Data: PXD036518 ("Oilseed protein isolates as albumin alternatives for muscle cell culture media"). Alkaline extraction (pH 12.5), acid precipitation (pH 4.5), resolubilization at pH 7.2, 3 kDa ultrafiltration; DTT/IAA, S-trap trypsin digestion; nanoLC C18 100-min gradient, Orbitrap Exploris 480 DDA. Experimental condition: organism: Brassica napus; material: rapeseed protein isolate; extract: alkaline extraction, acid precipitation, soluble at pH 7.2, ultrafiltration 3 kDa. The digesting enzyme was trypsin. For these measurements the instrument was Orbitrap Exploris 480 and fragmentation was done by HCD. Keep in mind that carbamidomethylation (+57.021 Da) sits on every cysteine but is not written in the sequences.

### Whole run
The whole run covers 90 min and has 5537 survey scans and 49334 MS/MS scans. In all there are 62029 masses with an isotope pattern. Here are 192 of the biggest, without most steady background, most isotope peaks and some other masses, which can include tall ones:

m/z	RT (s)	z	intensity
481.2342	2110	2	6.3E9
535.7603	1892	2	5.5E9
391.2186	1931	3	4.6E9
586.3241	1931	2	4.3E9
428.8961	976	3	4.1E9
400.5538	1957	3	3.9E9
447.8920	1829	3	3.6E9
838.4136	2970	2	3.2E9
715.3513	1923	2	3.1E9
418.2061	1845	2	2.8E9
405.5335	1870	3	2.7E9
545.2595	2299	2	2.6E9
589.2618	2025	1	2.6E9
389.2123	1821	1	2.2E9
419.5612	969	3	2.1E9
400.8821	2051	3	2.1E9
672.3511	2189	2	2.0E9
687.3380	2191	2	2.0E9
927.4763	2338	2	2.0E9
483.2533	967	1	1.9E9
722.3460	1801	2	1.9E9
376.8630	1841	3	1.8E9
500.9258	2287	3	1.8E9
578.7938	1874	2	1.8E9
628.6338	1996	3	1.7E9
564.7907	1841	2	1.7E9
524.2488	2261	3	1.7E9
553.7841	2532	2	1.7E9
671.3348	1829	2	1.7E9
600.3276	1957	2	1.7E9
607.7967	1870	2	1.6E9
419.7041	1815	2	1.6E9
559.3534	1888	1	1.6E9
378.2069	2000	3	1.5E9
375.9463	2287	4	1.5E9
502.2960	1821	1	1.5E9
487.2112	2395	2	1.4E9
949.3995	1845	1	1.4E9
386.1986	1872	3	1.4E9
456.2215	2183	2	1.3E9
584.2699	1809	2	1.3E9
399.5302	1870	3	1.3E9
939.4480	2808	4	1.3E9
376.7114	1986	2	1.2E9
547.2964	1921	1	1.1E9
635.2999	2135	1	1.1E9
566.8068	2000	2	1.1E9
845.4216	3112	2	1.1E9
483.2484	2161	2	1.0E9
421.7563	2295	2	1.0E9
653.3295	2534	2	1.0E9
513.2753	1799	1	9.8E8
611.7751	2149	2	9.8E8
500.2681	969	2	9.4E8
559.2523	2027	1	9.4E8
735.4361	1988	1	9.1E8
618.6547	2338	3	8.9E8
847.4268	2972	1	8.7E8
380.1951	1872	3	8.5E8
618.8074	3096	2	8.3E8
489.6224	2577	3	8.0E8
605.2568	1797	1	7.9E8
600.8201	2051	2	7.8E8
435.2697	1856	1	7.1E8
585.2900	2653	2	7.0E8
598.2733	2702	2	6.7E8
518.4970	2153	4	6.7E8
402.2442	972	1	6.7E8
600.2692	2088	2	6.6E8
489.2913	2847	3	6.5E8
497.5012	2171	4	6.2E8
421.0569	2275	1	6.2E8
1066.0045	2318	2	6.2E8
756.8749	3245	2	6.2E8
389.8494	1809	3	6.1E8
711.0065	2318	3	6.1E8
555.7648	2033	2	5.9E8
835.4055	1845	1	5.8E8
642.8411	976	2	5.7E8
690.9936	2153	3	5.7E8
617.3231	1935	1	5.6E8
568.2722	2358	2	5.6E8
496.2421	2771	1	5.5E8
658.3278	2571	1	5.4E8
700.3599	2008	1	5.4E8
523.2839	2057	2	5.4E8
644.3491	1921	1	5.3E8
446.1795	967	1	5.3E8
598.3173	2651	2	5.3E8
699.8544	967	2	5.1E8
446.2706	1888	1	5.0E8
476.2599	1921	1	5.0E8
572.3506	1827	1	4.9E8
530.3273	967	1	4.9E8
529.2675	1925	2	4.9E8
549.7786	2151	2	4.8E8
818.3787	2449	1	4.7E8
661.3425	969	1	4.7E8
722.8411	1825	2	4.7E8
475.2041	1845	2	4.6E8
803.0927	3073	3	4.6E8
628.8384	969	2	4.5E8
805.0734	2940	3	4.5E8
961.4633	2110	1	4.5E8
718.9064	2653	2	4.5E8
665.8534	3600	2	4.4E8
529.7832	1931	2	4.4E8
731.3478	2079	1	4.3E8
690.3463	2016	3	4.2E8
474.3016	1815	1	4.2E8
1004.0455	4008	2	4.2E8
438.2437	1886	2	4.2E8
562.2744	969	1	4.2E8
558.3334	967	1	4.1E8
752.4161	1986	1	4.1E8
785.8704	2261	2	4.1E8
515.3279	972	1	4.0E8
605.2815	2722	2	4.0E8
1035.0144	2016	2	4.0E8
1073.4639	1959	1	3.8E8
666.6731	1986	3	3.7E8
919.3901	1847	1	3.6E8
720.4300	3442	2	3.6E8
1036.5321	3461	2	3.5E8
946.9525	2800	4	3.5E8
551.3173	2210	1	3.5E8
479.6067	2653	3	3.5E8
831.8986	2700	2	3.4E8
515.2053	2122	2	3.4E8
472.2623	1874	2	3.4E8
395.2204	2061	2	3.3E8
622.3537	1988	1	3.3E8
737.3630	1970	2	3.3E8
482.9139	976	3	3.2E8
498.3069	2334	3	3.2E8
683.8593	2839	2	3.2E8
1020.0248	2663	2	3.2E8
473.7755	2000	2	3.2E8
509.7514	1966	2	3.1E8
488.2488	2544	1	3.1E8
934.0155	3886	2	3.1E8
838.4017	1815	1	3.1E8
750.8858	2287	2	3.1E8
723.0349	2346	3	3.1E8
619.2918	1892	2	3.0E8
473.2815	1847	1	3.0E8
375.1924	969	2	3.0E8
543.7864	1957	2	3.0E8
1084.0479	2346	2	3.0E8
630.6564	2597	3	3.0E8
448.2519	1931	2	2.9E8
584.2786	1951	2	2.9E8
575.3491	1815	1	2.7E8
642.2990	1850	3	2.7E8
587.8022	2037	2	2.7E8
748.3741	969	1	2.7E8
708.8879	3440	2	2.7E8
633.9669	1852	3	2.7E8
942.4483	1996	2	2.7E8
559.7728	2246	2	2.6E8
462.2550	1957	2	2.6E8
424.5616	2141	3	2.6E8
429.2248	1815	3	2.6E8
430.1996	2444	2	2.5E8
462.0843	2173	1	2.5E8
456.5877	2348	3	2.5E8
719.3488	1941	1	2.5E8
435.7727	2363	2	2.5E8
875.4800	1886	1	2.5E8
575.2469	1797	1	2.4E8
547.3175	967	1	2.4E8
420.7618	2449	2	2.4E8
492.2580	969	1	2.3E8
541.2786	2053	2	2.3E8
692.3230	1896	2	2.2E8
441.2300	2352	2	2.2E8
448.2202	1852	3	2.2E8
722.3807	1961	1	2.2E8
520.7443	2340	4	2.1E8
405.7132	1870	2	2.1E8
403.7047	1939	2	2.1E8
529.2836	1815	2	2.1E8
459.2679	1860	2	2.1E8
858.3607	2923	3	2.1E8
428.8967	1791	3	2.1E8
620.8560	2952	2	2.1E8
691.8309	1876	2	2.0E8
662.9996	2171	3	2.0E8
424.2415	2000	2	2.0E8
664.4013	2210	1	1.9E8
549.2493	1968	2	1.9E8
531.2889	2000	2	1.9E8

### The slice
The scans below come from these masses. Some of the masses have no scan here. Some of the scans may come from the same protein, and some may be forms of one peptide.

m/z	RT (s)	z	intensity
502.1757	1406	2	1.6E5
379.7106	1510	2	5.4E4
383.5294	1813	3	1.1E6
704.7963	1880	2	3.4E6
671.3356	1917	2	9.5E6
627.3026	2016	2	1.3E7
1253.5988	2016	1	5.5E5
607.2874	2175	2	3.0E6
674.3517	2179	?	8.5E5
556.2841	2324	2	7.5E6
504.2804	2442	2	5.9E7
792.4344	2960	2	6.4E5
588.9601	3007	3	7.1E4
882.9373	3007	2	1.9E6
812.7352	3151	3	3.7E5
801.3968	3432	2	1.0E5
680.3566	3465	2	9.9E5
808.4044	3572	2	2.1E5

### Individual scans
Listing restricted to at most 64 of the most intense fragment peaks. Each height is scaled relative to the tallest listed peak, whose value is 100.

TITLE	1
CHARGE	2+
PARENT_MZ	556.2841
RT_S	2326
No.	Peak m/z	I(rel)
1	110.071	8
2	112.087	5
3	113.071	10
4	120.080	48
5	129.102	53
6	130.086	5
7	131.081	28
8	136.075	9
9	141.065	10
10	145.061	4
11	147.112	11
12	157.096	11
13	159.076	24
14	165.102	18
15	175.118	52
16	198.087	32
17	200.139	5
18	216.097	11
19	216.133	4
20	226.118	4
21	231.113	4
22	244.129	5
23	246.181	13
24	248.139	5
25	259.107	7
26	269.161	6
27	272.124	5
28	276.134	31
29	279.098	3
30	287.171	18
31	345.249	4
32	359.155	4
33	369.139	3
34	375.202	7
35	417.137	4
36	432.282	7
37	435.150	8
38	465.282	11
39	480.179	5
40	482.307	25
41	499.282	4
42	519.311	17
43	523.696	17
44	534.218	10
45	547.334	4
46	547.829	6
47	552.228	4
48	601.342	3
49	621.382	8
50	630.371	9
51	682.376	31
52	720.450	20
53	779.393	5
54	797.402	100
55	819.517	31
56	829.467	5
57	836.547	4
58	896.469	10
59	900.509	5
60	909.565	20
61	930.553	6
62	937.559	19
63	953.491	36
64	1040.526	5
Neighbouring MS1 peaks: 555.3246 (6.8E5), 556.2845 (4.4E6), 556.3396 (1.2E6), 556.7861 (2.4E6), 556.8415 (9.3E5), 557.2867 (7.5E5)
Top hit: ASGVDYSSVVK [secure, 99%]
Peaks accounted for: {"797.402": "y7", "129.102": "y1-H2O", "953.491": "y9", "198.087": "b3-H2O", "682.376": "y6", "131.081": "a2", "159.076": "b2", "519.311": "y5", "246.181": "y2", "147.112": "y1", "216.097": "b3", "896.469": "y8", "141.065": "b2-H2O", "136.075": "Y immonium", "432.282": "y4", "244.129": "internal SGV", "130.086": "y1-NH3", "779.393": "y7-H2O", "1040.526": "y10", "272.124": "internal GVD", "345.249": "y3", "226.118": "internal SGV-H2O", "359.155": "internal SGVD"}

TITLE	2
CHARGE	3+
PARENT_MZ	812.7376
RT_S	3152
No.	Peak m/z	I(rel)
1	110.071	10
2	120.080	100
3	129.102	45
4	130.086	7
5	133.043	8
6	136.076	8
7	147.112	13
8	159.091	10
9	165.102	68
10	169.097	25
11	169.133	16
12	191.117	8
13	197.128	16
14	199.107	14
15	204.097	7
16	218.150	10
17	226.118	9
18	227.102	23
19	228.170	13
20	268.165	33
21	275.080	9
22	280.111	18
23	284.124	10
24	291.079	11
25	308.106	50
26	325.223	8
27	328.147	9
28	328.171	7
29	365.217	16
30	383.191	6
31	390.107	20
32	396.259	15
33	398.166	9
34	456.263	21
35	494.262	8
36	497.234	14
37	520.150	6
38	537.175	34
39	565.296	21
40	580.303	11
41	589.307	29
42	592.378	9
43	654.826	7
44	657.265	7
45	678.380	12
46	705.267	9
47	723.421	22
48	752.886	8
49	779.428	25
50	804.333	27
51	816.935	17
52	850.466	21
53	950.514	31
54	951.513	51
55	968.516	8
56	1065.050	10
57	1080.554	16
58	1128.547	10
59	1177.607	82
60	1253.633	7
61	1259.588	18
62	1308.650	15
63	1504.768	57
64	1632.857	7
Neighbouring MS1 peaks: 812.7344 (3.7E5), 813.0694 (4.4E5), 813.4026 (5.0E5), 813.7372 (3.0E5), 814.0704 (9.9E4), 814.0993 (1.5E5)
Top hit: FCNDPAVKPVMPETATLAEFAK [secure, 99%]
Peaks accounted for: {"120.080": "F immonium", "1177.607": "y11", "1504.768": "y14", "951.513": "y9", "308.106": "b2", "129.102": "y1-H2O", "537.175": "b4", "268.165": "internal PAV", "950.514": "y18 2+", "589.307": "y11 2+", "804.333": "b7", "779.428": "y7", "169.097": "internal PA", "227.102": "internal PE", "850.466": "y8", "456.263": "internal KPVM", "565.296": "y5", "390.107": "internal CND", "280.111": "a2", "1259.588": "b11", "816.935": "y15 2+", "169.133": "internal PV-CO", "1080.554": "y10", "197.128": "internal PV", "365.217": "y3", "396.259": "internal PAVK", "1308.650": "y12", "199.107": "internal PE-CO", "228.170": "internal VK", "147.112": "y1", "678.380": "y6", "580.303": "y11-H2O 2+", "1065.050": "y20 2+", "218.150": "y2", "284.124": "internal DPA", "1128.547": "b10", "705.267": "b6", "592.378": "internal PAVKPV", "275.080": "internal CN", "398.166": "internal NDPA", "328.147": "internal PET", "133.043": "C(cam) immonium", "325.223": "internal VKP", "752.886": "y14 2+", "494.262": "y4", "130.086": "y1-NH3", "1632.857": "y15", "654.826": "y12 2+", "383.191": "internal DPAV", "520.150": "b4-NH3"}

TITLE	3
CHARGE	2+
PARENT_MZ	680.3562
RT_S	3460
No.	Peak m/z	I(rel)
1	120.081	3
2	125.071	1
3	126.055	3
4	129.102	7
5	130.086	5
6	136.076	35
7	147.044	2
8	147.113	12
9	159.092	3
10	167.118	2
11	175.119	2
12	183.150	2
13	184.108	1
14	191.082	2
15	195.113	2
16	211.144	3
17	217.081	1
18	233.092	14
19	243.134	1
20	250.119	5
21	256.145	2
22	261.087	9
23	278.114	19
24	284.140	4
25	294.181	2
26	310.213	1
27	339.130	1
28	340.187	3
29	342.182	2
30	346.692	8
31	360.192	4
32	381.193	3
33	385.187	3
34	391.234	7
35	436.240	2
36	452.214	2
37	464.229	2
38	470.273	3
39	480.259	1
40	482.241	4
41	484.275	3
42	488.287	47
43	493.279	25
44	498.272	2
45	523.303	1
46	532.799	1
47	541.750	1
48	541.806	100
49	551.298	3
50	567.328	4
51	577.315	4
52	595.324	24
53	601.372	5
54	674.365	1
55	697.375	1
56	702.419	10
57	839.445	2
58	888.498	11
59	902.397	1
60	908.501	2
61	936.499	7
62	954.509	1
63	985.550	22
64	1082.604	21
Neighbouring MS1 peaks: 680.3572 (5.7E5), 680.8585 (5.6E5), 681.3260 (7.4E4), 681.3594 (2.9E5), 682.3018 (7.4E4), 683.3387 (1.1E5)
Top hit: YNPPWTLPPFK [secure, 99%]
Peaks accounted for: {"541.806": "y9 2+", "488.287": "y4", "136.076": "Y immonium", "493.279": "y8 2+", "595.324": "internal PPWTL", "985.550": "y8", "1082.604": "y9", "278.114": "b2", "147.113": "y1", "888.498": "y7", "702.419": "y6", "261.087": "b2-NH3", "391.234": "y3", "129.102": "y1-H2O", "250.119": "a2", "130.086": "y1-NH3", "601.372": "y5", "284.140": "internal PW", "482.241": "internal PPWT", "159.092": "W immonium", "120.081": "F immonium", "470.273": "y4-H2O", "381.193": "internal PPW", "484.275": "y8-H2O 2+", "385.187": "internal PWT", "211.144": "internal LP", "256.145": "internal PW-CO", "183.150": "internal LP-CO", "294.181": "y2", "436.240": "y7-NH3 2+", "195.113": "internal PP", "498.272": "internal PWTL", "167.118": "internal PP-CO", "342.182": "internal PPF", "532.799": "y9-H2O 2+"}

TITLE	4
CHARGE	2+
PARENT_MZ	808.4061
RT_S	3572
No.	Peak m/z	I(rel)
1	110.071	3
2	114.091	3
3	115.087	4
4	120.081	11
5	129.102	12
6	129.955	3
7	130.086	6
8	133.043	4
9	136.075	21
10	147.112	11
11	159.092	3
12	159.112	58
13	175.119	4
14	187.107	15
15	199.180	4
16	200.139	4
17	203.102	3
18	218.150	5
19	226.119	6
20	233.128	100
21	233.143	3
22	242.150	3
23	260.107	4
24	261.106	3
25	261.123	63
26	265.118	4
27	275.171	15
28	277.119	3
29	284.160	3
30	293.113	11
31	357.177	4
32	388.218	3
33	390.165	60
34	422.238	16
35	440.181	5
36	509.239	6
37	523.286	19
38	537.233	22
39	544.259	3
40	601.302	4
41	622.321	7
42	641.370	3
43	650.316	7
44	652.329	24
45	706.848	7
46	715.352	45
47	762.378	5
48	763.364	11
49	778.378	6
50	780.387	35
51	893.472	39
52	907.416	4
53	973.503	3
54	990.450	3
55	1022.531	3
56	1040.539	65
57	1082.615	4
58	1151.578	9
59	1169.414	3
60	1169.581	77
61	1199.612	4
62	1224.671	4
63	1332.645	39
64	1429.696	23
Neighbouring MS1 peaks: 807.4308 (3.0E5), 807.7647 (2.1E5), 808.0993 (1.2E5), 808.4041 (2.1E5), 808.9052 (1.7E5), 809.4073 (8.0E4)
Top hit: SVPYEFLQETFGAK [secure, 99%]
Peaks accounted for: {"233.128": "internal PY-CO", "1169.581": "y10", "1040.539": "y9", "261.123": "internal PY", "390.165": "internal PYE", "159.112": "a2", "715.352": "y12 2+", "893.472": "y8", "1332.645": "y11", "780.387": "y7", "652.329": "y6", "1429.696": "y12", "537.233": "internal PYEF", "136.075": "Y immonium", "523.286": "y5", "422.238": "y4", "275.171": "y3", "187.107": "b2", "129.102": "y1-H2O", "147.112": "y1", "120.081": "F immonium", "293.113": "internal YE", "763.364": "y7-NH3", "1151.578": "y10-H2O", "650.316": "internal PYEFL", "778.378": "internal PYEFLQ", "130.086": "y1-NH3", "218.150": "y2", "440.181": "internal YEF", "762.378": "y7-H2O", "200.139": "y2-H2O", "265.118": "internal YE-CO", "242.150": "internal LQ", "277.119": "internal EF", "284.160": "b3", "1022.531": "y9-H2O"}

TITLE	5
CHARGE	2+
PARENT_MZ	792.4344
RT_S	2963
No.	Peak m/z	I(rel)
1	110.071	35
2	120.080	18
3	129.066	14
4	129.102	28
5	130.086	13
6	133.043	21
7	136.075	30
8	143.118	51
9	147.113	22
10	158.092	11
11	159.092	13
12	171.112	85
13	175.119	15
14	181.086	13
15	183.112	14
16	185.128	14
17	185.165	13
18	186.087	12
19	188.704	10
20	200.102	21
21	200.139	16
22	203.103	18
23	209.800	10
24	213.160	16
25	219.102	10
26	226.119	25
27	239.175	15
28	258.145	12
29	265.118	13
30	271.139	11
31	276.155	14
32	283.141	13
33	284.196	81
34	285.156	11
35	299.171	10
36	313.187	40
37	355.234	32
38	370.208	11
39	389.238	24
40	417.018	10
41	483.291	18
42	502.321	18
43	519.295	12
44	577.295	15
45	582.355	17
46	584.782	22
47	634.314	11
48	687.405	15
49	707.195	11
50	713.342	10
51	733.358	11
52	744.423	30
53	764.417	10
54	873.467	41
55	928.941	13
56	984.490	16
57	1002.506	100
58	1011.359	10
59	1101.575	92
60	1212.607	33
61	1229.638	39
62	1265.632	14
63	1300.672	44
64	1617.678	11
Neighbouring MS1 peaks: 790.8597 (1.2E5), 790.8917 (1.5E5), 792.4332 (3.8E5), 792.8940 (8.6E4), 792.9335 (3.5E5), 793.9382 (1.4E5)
Top hit: AVLAQVEEGNALLEK [secure, 99%]
Peaks accounted for: {"1002.506": "y9", "1101.575": "y10", "171.112": "b2", "284.196": "b3", "143.118": "a2", "1300.672": "y12", "873.467": "y8", "313.187": "internal LAQ", "1229.638": "y11", "1212.607": "y11-NH3", "355.234": "b4", "744.423": "y7", "129.102": "y1-H2O", "389.238": "y3", "147.113": "y1", "200.102": "internal AQ", "483.291": "b5", "502.321": "y4", "582.355": "b6", "984.490": "y9-H2O", "213.160": "internal VL", "687.405": "y6", "276.155": "y2", "185.128": "internal LA", "185.165": "internal VL-CO", "130.086": "y1-NH3", "186.087": "internal NA", "258.145": "y2-H2O", "158.092": "internal NA-CO", "299.171": "internal AQV"}

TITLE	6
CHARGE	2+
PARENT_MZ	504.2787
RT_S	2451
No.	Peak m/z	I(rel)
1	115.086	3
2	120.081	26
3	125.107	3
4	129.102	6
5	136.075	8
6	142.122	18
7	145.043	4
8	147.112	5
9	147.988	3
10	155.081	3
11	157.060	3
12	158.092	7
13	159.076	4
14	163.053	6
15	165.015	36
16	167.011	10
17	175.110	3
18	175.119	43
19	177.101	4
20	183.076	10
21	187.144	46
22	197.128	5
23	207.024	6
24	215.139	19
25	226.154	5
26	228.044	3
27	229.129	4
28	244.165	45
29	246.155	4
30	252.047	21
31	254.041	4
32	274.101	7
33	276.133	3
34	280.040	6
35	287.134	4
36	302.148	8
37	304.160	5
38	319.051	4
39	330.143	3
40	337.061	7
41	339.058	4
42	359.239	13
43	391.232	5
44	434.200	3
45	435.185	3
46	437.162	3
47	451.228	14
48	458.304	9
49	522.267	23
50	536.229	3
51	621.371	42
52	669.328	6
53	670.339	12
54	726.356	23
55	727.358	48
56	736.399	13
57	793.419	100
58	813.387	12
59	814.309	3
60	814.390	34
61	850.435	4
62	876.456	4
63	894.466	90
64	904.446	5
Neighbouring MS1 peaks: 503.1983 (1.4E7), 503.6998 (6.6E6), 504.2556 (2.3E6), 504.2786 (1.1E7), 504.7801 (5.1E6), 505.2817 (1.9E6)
Top hit: ITGDYVLAR [secure, 99%]
Peaks accounted for: {"793.419": "y7", "894.466": "y8", "187.144": "a2", "244.165": "a3", "175.119": "y1", "621.371": "y5", "215.139": "b2", "736.399": "y6", "359.239": "y3", "458.304": "y4", "136.075": "Y immonium", "274.101": "internal TGD", "158.092": "y1-NH3", "197.128": "b2-H2O", "876.456": "y8-H2O", "229.129": "y2-NH3", "159.076": "internal TG", "246.155": "y2", "435.185": "internal GDYV"}

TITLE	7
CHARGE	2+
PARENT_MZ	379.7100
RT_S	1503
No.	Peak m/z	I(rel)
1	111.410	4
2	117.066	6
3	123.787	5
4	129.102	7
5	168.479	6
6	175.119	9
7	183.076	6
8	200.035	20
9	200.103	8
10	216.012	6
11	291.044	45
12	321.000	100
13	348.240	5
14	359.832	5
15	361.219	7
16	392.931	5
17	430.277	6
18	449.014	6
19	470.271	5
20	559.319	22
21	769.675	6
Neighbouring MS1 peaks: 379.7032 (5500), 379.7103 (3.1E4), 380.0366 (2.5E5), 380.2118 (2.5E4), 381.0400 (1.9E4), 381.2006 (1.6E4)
Top hit: no peptide assigned

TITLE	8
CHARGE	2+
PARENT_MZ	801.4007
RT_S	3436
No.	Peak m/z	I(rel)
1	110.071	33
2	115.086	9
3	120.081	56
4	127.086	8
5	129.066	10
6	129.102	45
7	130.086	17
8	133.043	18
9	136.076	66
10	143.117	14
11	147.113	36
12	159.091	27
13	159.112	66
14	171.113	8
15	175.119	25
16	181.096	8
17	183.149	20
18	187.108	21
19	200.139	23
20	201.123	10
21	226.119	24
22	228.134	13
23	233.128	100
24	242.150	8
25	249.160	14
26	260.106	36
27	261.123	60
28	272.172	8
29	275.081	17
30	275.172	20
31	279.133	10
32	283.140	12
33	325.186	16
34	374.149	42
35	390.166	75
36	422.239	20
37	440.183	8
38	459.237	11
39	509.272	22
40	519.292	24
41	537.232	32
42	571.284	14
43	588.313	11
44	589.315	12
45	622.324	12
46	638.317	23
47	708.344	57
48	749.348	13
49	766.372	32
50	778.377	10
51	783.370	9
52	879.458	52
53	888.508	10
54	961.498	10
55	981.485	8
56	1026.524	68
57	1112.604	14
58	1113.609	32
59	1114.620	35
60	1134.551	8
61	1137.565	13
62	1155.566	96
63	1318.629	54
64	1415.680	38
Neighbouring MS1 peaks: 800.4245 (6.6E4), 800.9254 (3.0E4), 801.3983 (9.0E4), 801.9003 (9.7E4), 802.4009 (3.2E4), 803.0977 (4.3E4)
Top hit: SVPYEFLQESFGAK [probable, 90%]
Peaks accounted for: {"233.128": "internal PY-CO", "1155.566": "y10", "390.166": "internal PYE", "1026.524": "y9", "136.076": "Y immonium", "159.112": "a2", "261.123": "internal PY", "708.344": "y12 2+", "120.081": "F immonium", "1318.629": "y11", "879.458": "y8", "129.102": "y1-H2O", "1415.680": "y12", "147.113": "y1", "766.372": "y7", "537.232": "internal PYEF", "638.317": "y6", "200.139": "y2-H2O", "509.272": "y5", "187.108": "b2", "275.172": "y3", "422.239": "y4", "130.086": "y1-NH3", "749.348": "y7-NH3", "1137.565": "y10-H2O", "778.377": "internal PYEFLQ", "201.123": "y2-NH3", "129.066": "internal GA", "440.183": "internal YEF", "242.150": "internal LQ"}

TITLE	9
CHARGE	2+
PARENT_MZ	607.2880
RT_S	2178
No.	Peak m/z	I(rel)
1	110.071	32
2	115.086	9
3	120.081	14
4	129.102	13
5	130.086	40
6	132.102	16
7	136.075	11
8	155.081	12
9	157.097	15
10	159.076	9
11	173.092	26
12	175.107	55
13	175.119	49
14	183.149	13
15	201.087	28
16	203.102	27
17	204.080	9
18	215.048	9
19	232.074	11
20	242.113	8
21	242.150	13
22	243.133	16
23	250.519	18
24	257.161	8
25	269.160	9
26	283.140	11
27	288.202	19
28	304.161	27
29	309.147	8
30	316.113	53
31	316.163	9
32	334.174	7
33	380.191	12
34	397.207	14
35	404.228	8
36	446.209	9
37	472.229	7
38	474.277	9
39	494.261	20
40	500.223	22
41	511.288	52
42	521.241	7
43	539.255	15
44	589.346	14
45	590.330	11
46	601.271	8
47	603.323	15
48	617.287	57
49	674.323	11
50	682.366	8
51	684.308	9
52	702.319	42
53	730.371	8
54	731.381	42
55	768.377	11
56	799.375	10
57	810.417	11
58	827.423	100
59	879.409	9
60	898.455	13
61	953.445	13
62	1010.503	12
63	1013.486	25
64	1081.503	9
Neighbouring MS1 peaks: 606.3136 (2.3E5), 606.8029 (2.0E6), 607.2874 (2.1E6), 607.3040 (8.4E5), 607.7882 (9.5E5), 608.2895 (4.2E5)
Top hit: AEDAPLPTDER [secure, 99%]
Peaks accounted for: {"827.423": "y7", "617.287": "y5", "316.113": "b3", "175.119": "y1", "201.087": "b2", "304.161": "y2", "173.092": "a2", "1013.486": "y9", "397.207": "internal DAPL", "898.455": "y8", "730.371": "y6", "309.147": "y5 2+"}
Further peaks fit a co-eluting peptide: TTGAAHYPPGQI (2+, m/z 606.80): y1 132.102, b2 203.102, y5 511.288, b6 539.255, b7 702.319, b8 799.375, b10 953.445, y10 1010.503, b11 1081.503

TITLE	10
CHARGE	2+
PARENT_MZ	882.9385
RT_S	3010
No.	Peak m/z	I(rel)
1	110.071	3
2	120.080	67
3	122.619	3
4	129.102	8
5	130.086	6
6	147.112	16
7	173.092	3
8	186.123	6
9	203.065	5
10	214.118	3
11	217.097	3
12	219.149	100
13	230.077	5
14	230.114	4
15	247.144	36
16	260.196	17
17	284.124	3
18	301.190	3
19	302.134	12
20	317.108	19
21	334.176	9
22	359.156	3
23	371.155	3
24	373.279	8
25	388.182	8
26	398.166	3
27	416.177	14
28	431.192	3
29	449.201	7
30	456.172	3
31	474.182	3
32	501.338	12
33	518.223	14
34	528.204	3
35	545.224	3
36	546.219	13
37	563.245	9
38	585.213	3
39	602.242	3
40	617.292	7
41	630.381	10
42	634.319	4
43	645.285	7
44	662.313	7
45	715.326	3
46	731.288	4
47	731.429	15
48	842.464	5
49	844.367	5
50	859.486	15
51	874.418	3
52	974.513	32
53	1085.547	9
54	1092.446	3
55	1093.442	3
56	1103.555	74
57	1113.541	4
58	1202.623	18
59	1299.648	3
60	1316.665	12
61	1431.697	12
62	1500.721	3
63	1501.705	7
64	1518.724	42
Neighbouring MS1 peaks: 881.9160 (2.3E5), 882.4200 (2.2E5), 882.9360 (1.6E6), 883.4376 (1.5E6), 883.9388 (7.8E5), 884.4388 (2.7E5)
Top hit: FVSDNVEDQTEQILK [secure, 99%]
Peaks accounted for: {"219.149": "a2", "1103.555": "y9", "120.080": "F immonium", "1518.724": "y13", "247.144": "b2", "974.513": "y8", "317.108": "internal SDN", "1202.623": "y10", "260.196": "y2", "147.112": "y1", "859.486": "y7", "731.429": "y6", "416.177": "internal VSDN", "546.219": "b5-NH3", "302.134": "internal VSD", "501.338": "y4", "1316.665": "y11", "1431.697": "y12", "630.381": "y5", "1085.547": "y9-H2O", "563.245": "b5", "334.176": "b3", "373.279": "y3", "129.102": "y1-H2O", "662.313": "b6", "449.201": "b4", "645.285": "b6-NH3", "1501.705": "y13-NH3", "186.123": "internal NV-CO", "130.086": "y1-NH3", "842.464": "y7-NH3", "203.065": "internal SD", "230.077": "internal DN", "634.319": "a6", "230.114": "internal QT", "359.156": "internal QTE", "1500.721": "y13-H2O", "214.118": "internal NV", "431.192": "b4-H2O", "284.124": "internal VSD-H2O", "1299.648": "y11-NH3", "874.418": "prec-NH3 2+", "474.182": "internal EDQT"}

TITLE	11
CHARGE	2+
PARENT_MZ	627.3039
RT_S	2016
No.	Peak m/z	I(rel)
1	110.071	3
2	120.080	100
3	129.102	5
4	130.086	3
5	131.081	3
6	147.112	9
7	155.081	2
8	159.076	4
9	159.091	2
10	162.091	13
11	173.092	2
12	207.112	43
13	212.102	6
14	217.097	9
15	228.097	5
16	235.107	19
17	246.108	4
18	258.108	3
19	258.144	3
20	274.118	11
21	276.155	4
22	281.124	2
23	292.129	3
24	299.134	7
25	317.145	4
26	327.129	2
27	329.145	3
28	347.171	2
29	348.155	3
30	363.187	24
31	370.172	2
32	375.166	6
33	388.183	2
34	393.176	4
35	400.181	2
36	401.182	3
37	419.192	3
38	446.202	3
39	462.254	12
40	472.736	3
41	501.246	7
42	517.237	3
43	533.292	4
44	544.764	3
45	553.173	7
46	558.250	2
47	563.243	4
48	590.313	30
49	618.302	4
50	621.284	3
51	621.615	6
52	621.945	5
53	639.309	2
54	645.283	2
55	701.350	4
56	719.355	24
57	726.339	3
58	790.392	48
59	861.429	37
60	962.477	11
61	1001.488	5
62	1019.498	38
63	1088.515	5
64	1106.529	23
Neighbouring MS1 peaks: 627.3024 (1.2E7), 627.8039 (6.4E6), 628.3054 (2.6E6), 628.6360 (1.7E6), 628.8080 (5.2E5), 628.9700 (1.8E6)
Top hit: FSGTAAEGAVSEK [secure, 99%]
Peaks accounted for: {"120.080": "F immonium", "790.392": "y8", "207.112": "a2", "1019.498": "y11", "861.429": "y9", "590.313": "y6", "719.355": "y7", "363.187": "y3", "1106.529": "y12", "235.107": "b2", "462.254": "y4", "274.118": "b3-H2O", "962.477": "y10", "217.097": "b2-H2O", "147.112": "y1", "501.246": "y11-H2O 2+", "375.166": "b4-H2O", "129.102": "y1-H2O", "1088.515": "y12-H2O", "228.097": "internal SGT-H2O", "1001.488": "y11-H2O", "246.108": "internal SGT", "159.076": "internal GT", "701.350": "y7-H2O", "618.302": "prec-H2O 2+", "276.155": "y2", "317.145": "internal SGTA", "533.292": "y5", "393.176": "b4", "130.086": "y1-NH3", "446.202": "b5-H2O", "472.736": "y10-H2O 2+", "517.237": "b6-H2O", "258.108": "internal AEG", "131.081": "internal GT-CO", "258.144": "y2-H2O", "329.145": "internal AAEG", "544.764": "y12-H2O 2+", "292.129": "b3", "173.092": "internal TA", "155.081": "internal TA-H2O"}

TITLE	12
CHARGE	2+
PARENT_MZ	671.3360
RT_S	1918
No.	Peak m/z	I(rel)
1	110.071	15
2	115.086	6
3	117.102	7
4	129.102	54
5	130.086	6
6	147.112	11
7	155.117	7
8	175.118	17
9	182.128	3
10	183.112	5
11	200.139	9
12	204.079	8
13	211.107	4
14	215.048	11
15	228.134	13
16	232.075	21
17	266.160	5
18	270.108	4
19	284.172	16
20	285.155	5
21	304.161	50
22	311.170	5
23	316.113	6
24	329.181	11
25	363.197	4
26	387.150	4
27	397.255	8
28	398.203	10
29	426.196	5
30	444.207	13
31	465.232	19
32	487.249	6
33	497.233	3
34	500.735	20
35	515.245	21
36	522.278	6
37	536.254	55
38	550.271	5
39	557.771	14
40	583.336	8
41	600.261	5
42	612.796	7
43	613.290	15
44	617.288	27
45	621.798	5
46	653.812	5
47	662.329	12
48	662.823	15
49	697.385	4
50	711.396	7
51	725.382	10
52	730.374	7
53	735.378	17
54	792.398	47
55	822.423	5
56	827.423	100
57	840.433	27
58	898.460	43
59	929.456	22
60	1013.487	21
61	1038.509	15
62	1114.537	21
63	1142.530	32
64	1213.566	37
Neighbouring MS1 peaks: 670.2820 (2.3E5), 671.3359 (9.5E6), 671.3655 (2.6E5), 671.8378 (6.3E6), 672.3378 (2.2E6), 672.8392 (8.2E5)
Compared with scan 9, this peptide measures about 128.10 Da heavier. Recurring here: that scan's y1, y2, y5, y6, y7, y8 and y9. Moved by the same mass: scan 9's b2 to 329.181 (b3 here), b3 to 444.207 (b4 here).
Top hit: KAEDAPLPTDER [secure, 99%]
Peaks accounted for: {"827.423": "y7", "304.161": "y2", "898.460": "y8", "1213.566": "y11", "1142.530": "y10", "617.288": "y5", "1013.487": "y9", "515.245": "b5", "175.118": "y1", "662.823": "prec-NH3 2+", "1038.509": "b10", "444.207": "b4", "662.329": "prec-H2O 2+", "329.181": "b3", "725.382": "b7", "200.139": "b2", "730.374": "y6", "487.249": "a5", "316.113": "internal AED", "311.170": "b3-H2O", "183.112": "b2-NH3", "600.261": "y5-NH3", "426.196": "b4-H2O", "363.197": "b7 2+", "387.150": "internal AEDA", "697.385": "a7", "182.128": "b2-H2O", "497.233": "b5-H2O"}

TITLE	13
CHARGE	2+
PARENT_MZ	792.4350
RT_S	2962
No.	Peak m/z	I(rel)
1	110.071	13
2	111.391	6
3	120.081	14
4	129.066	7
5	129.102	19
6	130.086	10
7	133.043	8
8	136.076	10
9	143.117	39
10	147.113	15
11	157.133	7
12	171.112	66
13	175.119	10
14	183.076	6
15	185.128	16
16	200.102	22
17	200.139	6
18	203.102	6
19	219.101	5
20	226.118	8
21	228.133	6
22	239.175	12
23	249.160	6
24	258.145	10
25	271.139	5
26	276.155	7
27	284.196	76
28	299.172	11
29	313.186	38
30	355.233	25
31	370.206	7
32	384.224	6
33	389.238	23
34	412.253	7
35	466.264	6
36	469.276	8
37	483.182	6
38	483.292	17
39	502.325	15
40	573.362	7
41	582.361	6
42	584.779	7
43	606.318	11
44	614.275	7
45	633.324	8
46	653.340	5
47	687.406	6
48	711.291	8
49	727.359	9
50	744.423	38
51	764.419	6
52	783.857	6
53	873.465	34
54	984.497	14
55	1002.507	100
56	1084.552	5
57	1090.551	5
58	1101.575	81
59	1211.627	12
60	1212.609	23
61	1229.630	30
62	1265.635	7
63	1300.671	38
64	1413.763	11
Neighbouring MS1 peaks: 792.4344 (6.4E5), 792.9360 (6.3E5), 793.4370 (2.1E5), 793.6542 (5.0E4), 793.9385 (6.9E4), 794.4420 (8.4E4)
The same precursor as scan 5 and at about the same time. The peaks in common include scan 5's y4, y6, y7, y8, y9, y10, y11 and y12.
Top hit: AVLAQVEEGNALLEK [secure, 99%]
Peaks accounted for: {"1002.507": "y9", "1101.575": "y10", "284.196": "b3", "171.112": "b2", "143.117": "a2", "313.186": "internal LAQ", "1300.671": "y12", "744.423": "y7", "873.465": "y8", "1229.630": "y11", "355.233": "b4", "389.238": "y3", "1212.609": "y11-NH3", "200.102": "internal AQ", "129.102": "y1-H2O", "483.292": "b5", "185.128": "internal LA", "502.325": "y4", "147.113": "y1", "984.497": "y9-H2O", "1211.627": "y11-H2O", "299.172": "internal AQV", "1413.763": "y13", "606.318": "y11-H2O 2+", "130.086": "y1-NH3", "258.145": "y2-H2O", "157.133": "internal LA-CO", "412.253": "internal VLAQ", "276.155": "y2", "573.362": "y5", "582.361": "b6", "228.133": "internal QV", "687.406": "y6", "200.139": "internal QV-CO", "466.264": "b5-NH3", "1084.552": "y10-NH3"}

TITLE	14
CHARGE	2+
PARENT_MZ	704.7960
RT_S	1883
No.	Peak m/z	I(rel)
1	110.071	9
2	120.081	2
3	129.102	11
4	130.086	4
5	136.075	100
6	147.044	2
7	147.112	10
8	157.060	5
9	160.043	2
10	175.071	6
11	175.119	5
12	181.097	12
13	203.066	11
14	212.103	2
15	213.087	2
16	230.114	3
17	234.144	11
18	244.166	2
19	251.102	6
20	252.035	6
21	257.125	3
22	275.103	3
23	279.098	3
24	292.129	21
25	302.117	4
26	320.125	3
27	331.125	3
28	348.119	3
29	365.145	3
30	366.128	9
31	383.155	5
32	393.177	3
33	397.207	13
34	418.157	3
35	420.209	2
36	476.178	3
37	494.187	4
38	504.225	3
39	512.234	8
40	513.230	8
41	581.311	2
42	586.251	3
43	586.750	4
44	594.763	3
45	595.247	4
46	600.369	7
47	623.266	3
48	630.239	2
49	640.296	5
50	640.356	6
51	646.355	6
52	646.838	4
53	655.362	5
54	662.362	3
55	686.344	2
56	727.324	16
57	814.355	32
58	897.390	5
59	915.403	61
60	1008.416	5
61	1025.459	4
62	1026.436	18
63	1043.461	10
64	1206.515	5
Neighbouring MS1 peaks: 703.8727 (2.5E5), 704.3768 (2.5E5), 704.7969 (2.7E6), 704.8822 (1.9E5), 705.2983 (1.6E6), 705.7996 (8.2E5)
Top hit: SDYQTSSQDYSK [secure, 99%]
Peaks accounted for: {"136.075": "Y immonium", "915.403": "y8", "814.355": "y7", "292.129": "internal YQ", "1026.436": "y9-NH3", "727.324": "y6", "397.207": "y3", "203.066": "b2", "129.102": "y1-H2O", "234.144": "y2", "1043.461": "y9", "147.112": "y1", "366.128": "b3", "512.234": "y4", "513.230": "y9-H2O 2+", "251.102": "internal YS", "175.071": "a2", "1206.515": "y10", "897.390": "y8-H2O", "640.296": "y5", "494.187": "b4", "1025.459": "y9-H2O", "130.086": "y1-NH3", "418.157": "internal SSQD", "623.266": "y5-NH3", "331.125": "internal SQD", "348.119": "b3-H2O", "594.763": "y10-H2O 2+", "393.177": "internal YQT", "279.098": "internal DY", "476.178": "b4-H2O", "230.114": "internal QT", "212.103": "internal QT-H2O"}

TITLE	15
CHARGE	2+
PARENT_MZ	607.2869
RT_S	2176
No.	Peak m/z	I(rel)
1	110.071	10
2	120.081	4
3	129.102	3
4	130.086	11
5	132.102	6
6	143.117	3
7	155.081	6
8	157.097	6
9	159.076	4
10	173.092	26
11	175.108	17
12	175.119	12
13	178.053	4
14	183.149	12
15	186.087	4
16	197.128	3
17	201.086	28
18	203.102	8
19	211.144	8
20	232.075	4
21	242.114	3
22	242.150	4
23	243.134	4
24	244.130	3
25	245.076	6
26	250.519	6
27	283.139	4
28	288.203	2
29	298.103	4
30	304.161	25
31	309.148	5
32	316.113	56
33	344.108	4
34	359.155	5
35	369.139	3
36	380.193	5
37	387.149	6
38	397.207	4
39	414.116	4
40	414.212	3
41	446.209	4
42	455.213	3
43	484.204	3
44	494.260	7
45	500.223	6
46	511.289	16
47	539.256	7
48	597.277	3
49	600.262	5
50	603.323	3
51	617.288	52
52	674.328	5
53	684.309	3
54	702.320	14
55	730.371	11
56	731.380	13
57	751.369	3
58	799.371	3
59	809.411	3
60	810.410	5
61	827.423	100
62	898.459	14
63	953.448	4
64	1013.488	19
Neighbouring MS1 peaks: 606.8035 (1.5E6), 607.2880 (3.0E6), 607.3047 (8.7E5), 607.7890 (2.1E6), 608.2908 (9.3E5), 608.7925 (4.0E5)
The same precursor as scan 9 and at about the same time. Recurring here: that scan's y1, y2, y5, y5 2+, y6, y7, y8 and y9.
Top hit: AEDAPLPTDER [secure, 99%]
Peaks accounted for: {"827.423": "y7", "316.113": "b3", "617.288": "y5", "201.086": "b2", "173.092": "a2", "304.161": "y2", "1013.488": "y9", "898.459": "y8", "175.119": "y1", "183.149": "internal PL-CO", "730.371": "y6", "211.144": "internal PL", "387.149": "b4", "245.076": "internal ED", "600.262": "y5-NH3", "359.155": "a4", "309.148": "y5 2+", "298.103": "b3-H2O", "397.207": "internal DAPL", "484.204": "b5", "414.212": "y7 2+", "809.411": "y7-H2O", "369.139": "b4-H2O"}
Further peaks fit a co-eluting peptide: TTGAAHYPPGQI (2+, m/z 606.80): y1 132.102, b2 203.102, y5 511.289, b6 539.256, b7 702.320, b8 799.371, b10 953.448

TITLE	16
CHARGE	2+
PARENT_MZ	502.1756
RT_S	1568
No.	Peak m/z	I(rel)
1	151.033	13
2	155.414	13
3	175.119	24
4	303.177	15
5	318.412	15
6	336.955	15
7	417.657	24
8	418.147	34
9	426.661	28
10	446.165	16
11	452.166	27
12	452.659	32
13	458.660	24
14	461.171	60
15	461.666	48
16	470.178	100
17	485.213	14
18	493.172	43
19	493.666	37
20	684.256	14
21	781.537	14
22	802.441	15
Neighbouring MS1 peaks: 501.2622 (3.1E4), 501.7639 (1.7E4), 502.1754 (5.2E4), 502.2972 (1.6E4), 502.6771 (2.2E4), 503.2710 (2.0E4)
Top hit: unidentified

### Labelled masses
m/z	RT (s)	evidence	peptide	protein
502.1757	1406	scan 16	unlabelled	-
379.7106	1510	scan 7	unlabelled	-
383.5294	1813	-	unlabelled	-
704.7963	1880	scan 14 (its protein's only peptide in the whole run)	SDYQTSSQDYSK	BnaC08g11970D protein (A0A078F778) (rests on one peptide)
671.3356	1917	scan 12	KAEDAPLPTDER	hypothetical protein (A0A816I4Y2)
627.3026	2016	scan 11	FSGTAAEGAVSEK	hypothetical protein (A0A816I4Y2)
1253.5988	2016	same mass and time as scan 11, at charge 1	FSGTAAEGAVSEK	hypothetical protein (A0A816I4Y2)
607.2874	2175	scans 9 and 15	AEDAPLPTDER	hypothetical protein (A0A816I4Y2)
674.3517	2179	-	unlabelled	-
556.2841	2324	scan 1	ASGVDYSSVVK	hypothetical protein (A0A816L454)
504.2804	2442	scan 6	ITGDYVLAR	hypothetical protein (A0A816I4Y2)
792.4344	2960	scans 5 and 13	AVLAQVEEGNALLEK	glutathione transferase (A0ABQ7ZA52)
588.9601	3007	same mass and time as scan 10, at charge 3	FVSDNVEDQTEQILK	hypothetical protein (A0A816L454)
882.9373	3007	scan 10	FVSDNVEDQTEQILK	hypothetical protein (A0A816L454)
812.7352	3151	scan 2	FCNDPAVKPVMPETATLAEFAK	glutathione transferase (A0ABQ7ZA52)
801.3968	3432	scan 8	SVPYEFLQESFGAK	a variant or close relative of glutathione transferase (A0ABQ7ZA52)
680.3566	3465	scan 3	YNPPWTLPPFK	hypothetical protein (A0A816I4Y2)
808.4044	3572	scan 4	SVPYEFLQETFGAK	glutathione transferase (A0ABQ7ZA52)

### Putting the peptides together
- Scans 1 and 10: 2 peptides of hypothetical protein (DARMORV10_C05P43960.1, A0A816L454). These scans cover residues 389-403 and 411-421 of its 472 residues.
- Scans 2, 4, 5, 8 and 13: 4 peptides of glutathione transferase (HID58_064493, A0ABQ7ZA52) or of its close relatives.
- Scans 3, 6, 9, 11, 12 and 15: 5 peptides of hypothetical protein (DARMORV10_C03P24640.1, A0A816I4Y2). These scans cover residues 119-130, 146-158 and 173-192 of its 201 residues.